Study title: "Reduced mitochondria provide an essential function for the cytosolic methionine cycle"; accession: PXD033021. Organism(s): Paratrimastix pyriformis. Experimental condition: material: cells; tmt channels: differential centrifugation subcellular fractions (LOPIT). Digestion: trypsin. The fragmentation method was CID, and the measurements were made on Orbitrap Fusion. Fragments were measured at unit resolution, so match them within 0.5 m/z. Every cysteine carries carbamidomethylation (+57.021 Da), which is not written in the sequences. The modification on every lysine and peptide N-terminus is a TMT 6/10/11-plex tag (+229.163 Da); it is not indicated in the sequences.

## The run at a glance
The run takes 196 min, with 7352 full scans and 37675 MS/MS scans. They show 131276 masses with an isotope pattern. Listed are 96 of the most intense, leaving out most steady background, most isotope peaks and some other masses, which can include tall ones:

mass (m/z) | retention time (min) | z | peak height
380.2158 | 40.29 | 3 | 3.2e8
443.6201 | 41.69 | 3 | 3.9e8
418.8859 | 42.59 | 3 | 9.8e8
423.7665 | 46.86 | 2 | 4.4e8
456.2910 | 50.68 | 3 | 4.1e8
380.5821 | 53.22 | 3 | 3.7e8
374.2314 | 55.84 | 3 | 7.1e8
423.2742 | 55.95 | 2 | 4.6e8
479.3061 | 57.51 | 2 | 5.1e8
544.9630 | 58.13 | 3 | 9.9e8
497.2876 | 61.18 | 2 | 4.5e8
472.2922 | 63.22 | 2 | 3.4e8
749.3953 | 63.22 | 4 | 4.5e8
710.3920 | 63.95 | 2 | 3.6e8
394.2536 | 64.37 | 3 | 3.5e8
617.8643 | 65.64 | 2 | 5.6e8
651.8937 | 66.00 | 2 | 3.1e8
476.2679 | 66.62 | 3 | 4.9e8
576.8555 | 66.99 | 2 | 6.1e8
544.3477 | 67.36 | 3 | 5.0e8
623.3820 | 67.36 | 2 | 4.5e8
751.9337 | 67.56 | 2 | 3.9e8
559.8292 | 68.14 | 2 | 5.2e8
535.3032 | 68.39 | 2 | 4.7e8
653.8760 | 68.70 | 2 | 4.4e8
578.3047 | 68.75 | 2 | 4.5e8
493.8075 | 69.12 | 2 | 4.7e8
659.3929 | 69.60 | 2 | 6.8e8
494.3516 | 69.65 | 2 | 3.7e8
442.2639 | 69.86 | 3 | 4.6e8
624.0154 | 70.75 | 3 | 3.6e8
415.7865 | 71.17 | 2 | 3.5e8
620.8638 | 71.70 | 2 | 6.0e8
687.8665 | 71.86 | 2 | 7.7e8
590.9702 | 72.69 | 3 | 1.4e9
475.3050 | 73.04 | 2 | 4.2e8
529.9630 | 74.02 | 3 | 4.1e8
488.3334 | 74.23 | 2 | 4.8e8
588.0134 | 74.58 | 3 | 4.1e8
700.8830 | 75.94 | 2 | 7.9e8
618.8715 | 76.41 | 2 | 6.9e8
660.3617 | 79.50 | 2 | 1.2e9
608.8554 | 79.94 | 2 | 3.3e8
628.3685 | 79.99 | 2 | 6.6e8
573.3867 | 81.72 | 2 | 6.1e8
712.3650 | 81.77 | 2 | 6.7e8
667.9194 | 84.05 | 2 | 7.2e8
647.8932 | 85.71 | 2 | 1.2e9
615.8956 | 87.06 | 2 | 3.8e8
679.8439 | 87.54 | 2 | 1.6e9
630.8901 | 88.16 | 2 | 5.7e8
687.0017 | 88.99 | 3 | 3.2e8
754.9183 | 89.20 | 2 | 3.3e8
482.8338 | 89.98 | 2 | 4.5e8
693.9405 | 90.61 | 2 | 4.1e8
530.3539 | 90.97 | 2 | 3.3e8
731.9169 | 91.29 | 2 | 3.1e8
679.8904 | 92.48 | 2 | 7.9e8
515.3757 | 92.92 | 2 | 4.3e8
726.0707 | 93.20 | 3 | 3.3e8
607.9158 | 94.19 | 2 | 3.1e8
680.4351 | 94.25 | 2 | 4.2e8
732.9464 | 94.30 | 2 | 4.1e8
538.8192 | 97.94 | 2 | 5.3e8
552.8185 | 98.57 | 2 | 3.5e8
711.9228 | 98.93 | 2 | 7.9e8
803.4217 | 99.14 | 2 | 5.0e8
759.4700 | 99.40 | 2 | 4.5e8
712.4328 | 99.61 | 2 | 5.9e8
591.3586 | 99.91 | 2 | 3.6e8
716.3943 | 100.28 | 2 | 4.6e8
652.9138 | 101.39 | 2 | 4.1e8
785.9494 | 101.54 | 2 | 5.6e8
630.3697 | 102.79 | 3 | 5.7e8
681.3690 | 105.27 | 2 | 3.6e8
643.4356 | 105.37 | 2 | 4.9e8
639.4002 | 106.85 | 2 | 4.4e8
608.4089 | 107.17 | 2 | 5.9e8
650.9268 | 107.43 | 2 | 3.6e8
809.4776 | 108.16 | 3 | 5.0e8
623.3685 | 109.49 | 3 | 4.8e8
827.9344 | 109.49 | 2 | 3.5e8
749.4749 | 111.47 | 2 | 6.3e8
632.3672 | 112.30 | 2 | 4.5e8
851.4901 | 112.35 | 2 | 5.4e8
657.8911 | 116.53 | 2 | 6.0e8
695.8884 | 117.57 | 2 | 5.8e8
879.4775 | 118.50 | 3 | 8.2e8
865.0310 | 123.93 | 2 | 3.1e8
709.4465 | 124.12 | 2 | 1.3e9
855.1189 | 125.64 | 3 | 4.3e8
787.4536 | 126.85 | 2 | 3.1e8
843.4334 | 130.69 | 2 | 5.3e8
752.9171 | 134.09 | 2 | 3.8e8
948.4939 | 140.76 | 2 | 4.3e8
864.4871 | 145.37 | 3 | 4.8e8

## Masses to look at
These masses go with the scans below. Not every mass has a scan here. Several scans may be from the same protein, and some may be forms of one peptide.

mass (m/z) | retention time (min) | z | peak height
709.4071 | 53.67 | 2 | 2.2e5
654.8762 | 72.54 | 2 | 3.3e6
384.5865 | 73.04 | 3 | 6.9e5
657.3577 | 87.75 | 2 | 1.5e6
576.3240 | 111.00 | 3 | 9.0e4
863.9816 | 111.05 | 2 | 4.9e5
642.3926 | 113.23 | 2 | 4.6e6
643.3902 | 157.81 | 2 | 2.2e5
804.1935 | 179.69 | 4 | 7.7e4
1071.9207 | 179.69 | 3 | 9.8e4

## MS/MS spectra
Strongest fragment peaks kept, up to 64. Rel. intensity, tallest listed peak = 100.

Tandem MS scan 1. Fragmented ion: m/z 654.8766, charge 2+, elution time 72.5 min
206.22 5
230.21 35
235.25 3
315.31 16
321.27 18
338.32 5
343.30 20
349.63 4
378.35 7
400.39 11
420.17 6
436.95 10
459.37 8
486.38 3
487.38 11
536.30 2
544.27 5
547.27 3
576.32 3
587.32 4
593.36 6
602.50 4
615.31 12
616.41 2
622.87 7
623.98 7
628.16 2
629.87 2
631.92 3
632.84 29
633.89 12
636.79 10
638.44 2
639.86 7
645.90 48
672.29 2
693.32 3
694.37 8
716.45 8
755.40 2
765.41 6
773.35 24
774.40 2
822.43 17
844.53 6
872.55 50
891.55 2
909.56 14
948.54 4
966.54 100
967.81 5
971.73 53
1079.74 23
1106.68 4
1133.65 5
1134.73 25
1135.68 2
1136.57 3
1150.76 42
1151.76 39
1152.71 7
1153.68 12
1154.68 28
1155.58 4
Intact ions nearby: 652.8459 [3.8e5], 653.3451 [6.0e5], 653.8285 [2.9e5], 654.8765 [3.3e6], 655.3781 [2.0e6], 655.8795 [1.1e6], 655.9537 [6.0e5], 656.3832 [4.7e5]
Annotated peaks: 338.32 = y(2)+ +YR; 536.30 = y(4)+ +VV; 593.36 = y(5)+ +G; 694.37 = y(6)+ +T; 765.41 = y(7)+ +A; 822.43 = y(8)+ +G; 909.56 = y(9)+ +S; 966.54 = y(10)+ +G; 343.30 = b(1)+ +I; 400.39 = b(2)+ +G; 487.38 = b(3)+ +S; 544.27 = b(4)+ +G; 615.31 = b(5)+ +A; 716.45 = b(6)+ +T; 773.35 = b(7)+ +G; 872.55 = b(8)+ +V; 971.73 = b(9)+ +V; 1134.73 = b(10)+ +Y; 321.27 = y(2)-NH3+; 420.17 = y(3)-NH3+; 576.32 = y(5)-NH3+; 891.55 = y(9)-H2O+; 948.54 = y(10)-H2O+; 755.40 = b(7)-H2O+; 315.31 = a(1)+; 459.37 = a(3)+; 844.53 = a(8)+; 1106.68 = a(10)+; 645.90 = parent-H2O++; 616.41 = b(5)+ 13C; 774.40 = b(7)+ 13C; 1135.68 = b(10)+ 13C
Putative peptide: IGSGATGVVYR (very high)
Protein: Right handed beta helix domain-containing protein (PAPYR_5482, A0ABQ8ULA3)

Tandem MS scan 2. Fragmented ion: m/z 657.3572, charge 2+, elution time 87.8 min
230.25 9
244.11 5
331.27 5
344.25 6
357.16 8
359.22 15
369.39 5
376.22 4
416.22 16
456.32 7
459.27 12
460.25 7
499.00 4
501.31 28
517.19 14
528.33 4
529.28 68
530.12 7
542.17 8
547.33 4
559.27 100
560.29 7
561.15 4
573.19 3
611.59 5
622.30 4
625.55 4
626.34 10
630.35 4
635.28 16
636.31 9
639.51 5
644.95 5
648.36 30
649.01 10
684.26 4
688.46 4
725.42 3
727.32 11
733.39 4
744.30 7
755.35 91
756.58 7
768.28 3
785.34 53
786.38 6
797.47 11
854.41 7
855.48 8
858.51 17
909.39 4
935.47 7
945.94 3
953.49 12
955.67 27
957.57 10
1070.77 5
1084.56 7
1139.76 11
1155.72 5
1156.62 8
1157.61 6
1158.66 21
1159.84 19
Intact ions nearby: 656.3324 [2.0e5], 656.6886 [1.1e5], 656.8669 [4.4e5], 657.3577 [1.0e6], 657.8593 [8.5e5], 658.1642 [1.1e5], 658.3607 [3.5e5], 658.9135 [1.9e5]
Annotated peaks: 559.27 = y(4)+; 688.46 = y(5)+ +E; 785.34 = y(6)+ +P; 359.22 = b(1)+ +E; 416.22 = b(2)+ +G; 529.28 = b(3)+ +I; 626.34 = b(4)+ +P; 755.35 = b(5)+ +E; 953.49 = b(7)+ +PT; 542.17 = y(4)-NH3+; 768.28 = y(6)-NH3+; 935.47 = b(7)-H2O+; 331.27 = a(1)+; 501.31 = a(3)+; 648.36 = parent-H2O++; 530.12 = b(3)+ 13C; 560.29 = y(4)+ 13C; 786.38 = y(6)+ 13C
Putative peptide: EGIPEPTWR (high)
Protein: E3 ubiquitin-protein ligase listerin (PAPYR_2249, A0ABQ8UU07)

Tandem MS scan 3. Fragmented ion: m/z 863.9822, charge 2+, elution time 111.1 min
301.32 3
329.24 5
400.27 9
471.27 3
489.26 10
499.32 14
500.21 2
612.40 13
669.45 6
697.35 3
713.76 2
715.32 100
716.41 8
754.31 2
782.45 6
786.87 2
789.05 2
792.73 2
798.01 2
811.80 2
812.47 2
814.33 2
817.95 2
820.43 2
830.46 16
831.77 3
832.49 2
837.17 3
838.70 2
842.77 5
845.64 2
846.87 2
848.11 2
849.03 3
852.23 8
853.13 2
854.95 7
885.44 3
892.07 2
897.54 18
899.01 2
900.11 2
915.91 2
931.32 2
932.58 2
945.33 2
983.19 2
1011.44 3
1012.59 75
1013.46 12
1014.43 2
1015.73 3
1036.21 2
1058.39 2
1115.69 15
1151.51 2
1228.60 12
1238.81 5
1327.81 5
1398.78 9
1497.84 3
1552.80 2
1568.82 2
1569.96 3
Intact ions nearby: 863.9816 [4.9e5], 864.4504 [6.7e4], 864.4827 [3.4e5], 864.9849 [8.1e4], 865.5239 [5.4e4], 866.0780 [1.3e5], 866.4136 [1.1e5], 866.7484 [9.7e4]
Annotated peaks: 489.26 = y(5)+; 715.32 = y(7)+ +PE; 830.46 = y(8)+ +D; 945.33 = y(9)+ +D; 1115.69 = y(11)+ +GL; 1228.60 = y(12)+ +L; 1327.81 = y(13)+ +V; 1398.78 = y(14)+ +A; 329.24 = b(1)+ +V; 400.27 = b(2)+ +A; 499.32 = b(3)+ +V; 612.40 = b(4)+ +L; 669.45 = b(5)+ +G; 782.45 = b(6)+ +L; 897.54 = b(7)+ +D; 1012.59 = b(8)+ +D; 1238.81 = b(10)+ +PE; 1552.80 = b(14)+; 697.35 = y(7)-H2O+; 301.32 = a(1)+; 854.95 = parent-H2O++; 500.21 = b(3)+ 13C; 716.41 = y(7)+ 13C; 1013.46 = b(8)+ 13C
Putative peptide: VAVLGLDDPESGVAR (very high)
Protein: DNA double-strand break repair Rad50 ATPase (PAPYR_7663, A0ABQ8UCE2)

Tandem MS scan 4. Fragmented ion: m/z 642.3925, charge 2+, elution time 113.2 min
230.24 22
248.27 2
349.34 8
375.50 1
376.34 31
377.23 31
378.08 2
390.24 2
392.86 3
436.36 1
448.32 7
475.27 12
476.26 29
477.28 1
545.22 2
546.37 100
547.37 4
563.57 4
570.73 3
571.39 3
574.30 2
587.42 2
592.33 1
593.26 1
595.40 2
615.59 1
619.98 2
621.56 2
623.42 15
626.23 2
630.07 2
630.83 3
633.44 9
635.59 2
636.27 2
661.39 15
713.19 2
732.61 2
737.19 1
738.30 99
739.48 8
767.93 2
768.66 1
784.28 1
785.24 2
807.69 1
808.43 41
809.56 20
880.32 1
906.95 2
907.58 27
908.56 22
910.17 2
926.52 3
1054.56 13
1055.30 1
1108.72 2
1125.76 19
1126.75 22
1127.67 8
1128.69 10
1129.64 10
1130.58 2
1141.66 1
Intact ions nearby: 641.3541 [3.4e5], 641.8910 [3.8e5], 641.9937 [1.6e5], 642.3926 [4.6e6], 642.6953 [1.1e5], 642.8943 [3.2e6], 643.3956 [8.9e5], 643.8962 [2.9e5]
Annotated peaks: 376.34 = y(1)+ +K; 475.27 = y(2)+ +V; 546.37 = y(3)+ +A; 661.39 = y(4)+ +D; 808.43 = y(5)+ +F; 907.58 = y(6)+ +V; 377.23 = b(1)+ +F; 476.26 = b(2)+ +V; 623.42 = b(3)+ +F; 738.30 = b(4)+ +D; 349.34 = a(1)+; 448.32 = a(2)+; 595.40 = a(3)+; 633.44 = parent-H2O++; 378.08 = b(1)+ 13C; 477.28 = b(2)+ 13C; 547.37 = y(3)+ 13C; 739.48 = b(4)+ 13C
Putative peptide: FVFDAVK (very high)
Protein: Guanine nucleotide-binding protein alpha-1 subunit (PAPYR_2574, A0ABQ8URP4)

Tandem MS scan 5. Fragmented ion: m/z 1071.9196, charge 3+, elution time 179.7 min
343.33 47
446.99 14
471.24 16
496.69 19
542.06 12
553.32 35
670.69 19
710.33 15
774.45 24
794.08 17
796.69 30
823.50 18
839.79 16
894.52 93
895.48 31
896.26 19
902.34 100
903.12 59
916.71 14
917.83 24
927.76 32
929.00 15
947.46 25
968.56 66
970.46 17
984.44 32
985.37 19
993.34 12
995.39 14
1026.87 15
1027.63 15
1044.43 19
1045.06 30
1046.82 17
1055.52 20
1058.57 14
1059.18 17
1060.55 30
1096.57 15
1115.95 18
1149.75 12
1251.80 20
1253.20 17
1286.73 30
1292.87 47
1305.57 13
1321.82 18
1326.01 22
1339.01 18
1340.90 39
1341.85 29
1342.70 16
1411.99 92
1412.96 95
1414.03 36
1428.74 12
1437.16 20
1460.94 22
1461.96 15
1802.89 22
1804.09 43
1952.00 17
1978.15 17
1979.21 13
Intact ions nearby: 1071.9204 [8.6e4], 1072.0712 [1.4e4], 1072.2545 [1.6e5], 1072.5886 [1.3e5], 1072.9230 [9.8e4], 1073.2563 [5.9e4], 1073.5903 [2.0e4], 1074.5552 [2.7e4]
Annotated peaks: 343.33 = y(3)+ +PAR; 553.32 = y(5)+ +PI; 796.69 = y(7)+ +DQ; 927.76 = y(8)+ +M; 984.44 = y(9)+ +G; 1055.52 = y(10)+ +A; 1802.89 = y(18)+; 902.34 = y(18)++; 1046.82 = y(21)++ +FAA; 1428.74 = y(29)++; 471.24 = b(2)+ +QL; 710.33 = b(5)+ +APA; 823.50 = b(6)+ +L; 894.52 = b(7)+ +A; 496.69 = b(8)++ +P; 1340.90 = b(11)+ +MFA; 1411.99 = b(12)+ +A; 1045.06 = b(19)++; 1115.95 = b(21)++ +AA; 1251.80 = b(10)-H2O+; 895.48 = b(7)+ 13C; 985.37 = y(9)+ 13C; 1341.85 = b(11)+ 13C; 1412.96 = b(12)+ 13C
Putative peptide: QLAPALAPMFAAPGPLAQLAAGMDQPIPAR (very high)
Protein: E3 ubiquitin-protein ligase listerin (PAPYR_2249, A0ABQ8UU07)

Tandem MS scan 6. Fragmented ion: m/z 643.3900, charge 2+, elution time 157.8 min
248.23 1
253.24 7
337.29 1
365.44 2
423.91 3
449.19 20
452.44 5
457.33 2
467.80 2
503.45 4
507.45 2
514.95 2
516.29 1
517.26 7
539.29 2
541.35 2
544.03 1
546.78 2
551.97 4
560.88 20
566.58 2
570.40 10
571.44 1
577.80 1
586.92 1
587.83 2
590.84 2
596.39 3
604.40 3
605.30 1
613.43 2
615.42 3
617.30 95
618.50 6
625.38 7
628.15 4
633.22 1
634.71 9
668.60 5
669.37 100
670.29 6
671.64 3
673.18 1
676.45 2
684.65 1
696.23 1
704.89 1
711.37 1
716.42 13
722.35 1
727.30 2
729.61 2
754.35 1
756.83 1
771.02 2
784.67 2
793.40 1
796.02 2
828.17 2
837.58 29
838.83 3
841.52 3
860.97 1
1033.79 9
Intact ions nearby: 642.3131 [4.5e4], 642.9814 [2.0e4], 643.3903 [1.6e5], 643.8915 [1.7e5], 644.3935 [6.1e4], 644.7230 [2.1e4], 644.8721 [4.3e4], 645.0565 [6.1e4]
Annotated peaks: 253.24 = y(2)+ +SF; 449.19 = y(4)+ +PV; 617.30 = y(6)+ +PA; 716.42 = y(7)+ +V; 570.40 = b(3)+ +NLL; 669.37 = b(4)+ +V; 837.58 = b(6)+ +PA; 1033.79 = b(8)+ +PV; 634.71 = parent-H2O++; 571.44 = b(3)+ 13C; 670.29 = b(4)+ 13C
Putative peptide: NLLVPAPVSF (very high)
Protein: Right handed beta helix domain-containing protein (PAPYR_5482, A0ABQ8ULA3)

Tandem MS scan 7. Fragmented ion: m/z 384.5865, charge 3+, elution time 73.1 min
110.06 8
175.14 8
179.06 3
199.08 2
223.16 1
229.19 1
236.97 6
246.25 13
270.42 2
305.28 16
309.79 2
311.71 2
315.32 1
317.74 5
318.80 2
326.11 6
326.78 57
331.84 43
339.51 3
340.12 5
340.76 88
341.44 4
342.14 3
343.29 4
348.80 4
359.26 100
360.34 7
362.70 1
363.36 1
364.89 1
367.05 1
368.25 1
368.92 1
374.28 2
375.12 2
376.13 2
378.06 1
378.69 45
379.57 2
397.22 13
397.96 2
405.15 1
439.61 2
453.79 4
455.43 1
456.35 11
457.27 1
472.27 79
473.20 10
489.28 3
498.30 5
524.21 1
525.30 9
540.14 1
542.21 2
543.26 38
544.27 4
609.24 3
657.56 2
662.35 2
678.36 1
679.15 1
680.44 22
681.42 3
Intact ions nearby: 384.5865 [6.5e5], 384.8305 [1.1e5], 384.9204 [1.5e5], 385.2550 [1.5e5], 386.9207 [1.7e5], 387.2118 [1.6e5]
Annotated peaks: 175.14 = y(1)+ +R; 246.25 = y(2)+ +A; 359.26 = y(3)+ +L; 472.27 = y(4)+ +I; 305.28 = y(5)++ +H; 348.80 = y(6)++ +S; 343.29 = b(1)+ +L; 456.35 = b(2)+ +L; 543.26 = b(3)+ +S; 680.44 = b(4)+ +H; 340.76 = b(4)++; 397.22 = b(5)++ +I; 453.79 = b(6)++ +L; 489.28 = b(7)++ +A; 525.30 = b(3)-H2O+; 331.84 = b(4)-H2O++; 378.69 = parent-H2O+++; 110.06 = immonium H; 360.34 = y(3)+ 13C; 457.27 = b(2)+ 13C; 473.20 = y(4)+ 13C; 544.27 = b(3)+ 13C; 681.42 = b(4)+ 13C
Putative peptide: LLSHILAR (high); IISHIIAR (very low)
Protein: E3 ubiquitin-protein ligase listerin (PAPYR_2249, A0ABQ8UU07)

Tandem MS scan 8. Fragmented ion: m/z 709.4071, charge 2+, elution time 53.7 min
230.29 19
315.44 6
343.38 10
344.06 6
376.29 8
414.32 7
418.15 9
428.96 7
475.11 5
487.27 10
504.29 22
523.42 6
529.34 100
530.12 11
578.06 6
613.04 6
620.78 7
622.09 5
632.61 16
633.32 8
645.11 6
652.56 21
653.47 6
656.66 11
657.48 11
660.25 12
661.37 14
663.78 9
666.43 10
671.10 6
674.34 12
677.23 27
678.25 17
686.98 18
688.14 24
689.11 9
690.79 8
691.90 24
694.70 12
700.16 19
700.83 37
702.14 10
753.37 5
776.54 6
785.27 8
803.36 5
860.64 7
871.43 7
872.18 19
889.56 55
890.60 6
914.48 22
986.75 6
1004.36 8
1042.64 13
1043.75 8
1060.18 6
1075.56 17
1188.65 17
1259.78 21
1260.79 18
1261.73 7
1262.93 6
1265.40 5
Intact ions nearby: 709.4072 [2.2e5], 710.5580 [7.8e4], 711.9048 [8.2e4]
Annotated peaks: 376.29 = y(1)+ +K; 504.29 = y(2)+ +Q; 633.32 = y(3)+ +E; 889.56 = y(5)+ +QQ; 1075.56 = y(7)+ +AD; 343.38 = b(1)+ +L; 414.32 = b(2)+ +A; 529.34 = b(3)+ +D; 657.48 = b(4)+ +Q; 914.48 = b(6)+ +QE; 1042.64 = b(7)+ +Q; 487.27 = y(2)-NH3+; 871.43 = y(5)-H2O+; 700.83 = parent-H2O++; 890.60 = y(5)+ 13C; 1043.75 = b(7)+ 13C
Putative peptide: LADQQEQK (high)
Protein: Guanine nucleotide-binding protein alpha-1 subunit (PAPYR_2574, A0ABQ8URP4)

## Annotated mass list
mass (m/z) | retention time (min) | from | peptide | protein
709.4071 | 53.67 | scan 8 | LADQQEQK | Guanine nucleotide-binding protein alpha-1 subunit (A0ABQ8URP4)
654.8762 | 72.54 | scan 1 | IGSGATGVVYR | Right handed beta helix domain-containing protein (A0ABQ8ULA3)
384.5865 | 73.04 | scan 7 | LLSHILAR | E3 ubiquitin-protein ligase listerin (A0ABQ8UU07)
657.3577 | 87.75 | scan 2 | EGIPEPTWR | E3 ubiquitin-protein ligase listerin (A0ABQ8UU07)
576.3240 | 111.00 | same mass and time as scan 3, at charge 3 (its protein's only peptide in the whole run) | VAVLGLDDPESGVAR | DNA double-strand break repair Rad50 ATPase (A0ABQ8UCE2) (rests on one peptide)
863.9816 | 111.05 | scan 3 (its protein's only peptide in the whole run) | VAVLGLDDPESGVAR | DNA double-strand break repair Rad50 ATPase (A0ABQ8UCE2) (rests on one peptide)
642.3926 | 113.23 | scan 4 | FVFDAVK | Guanine nucleotide-binding protein alpha-1 subunit (A0ABQ8URP4)
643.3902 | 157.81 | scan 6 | NLLVPAPVSF | Right handed beta helix domain-containing protein (A0ABQ8ULA3)
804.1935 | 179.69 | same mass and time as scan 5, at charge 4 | QLAPALAPMFAAPGPLAQLAAGMDQPIPAR | E3 ubiquitin-protein ligase listerin (A0ABQ8UU07)
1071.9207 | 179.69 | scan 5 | QLAPALAPMFAAPGPLAQLAAGMDQPIPAR | E3 ubiquitin-protein ligase listerin (A0ABQ8UU07)

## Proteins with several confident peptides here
- Scans 1 and 6: 2 peptides of Right handed beta helix domain-containing protein (PAPYR_5482, A0ABQ8ULA3). These scans cover residues 442-451 and 1524-1534 of its 1689 residues.
- Scans 2, 5 and 7: 3 peptides of E3 ubiquitin-protein ligase listerin (PAPYR_2249, A0ABQ8UU07). These scans cover residues 929-958, 1338-1345 and 1493-1501 of its 1740 residues.
- Scans 4 and 8: 2 peptides of Guanine nucleotide-binding protein alpha-1 subunit (PAPYR_2574, A0ABQ8URP4). These scans cover residues 32-39 and 312-318 of its 332 residues.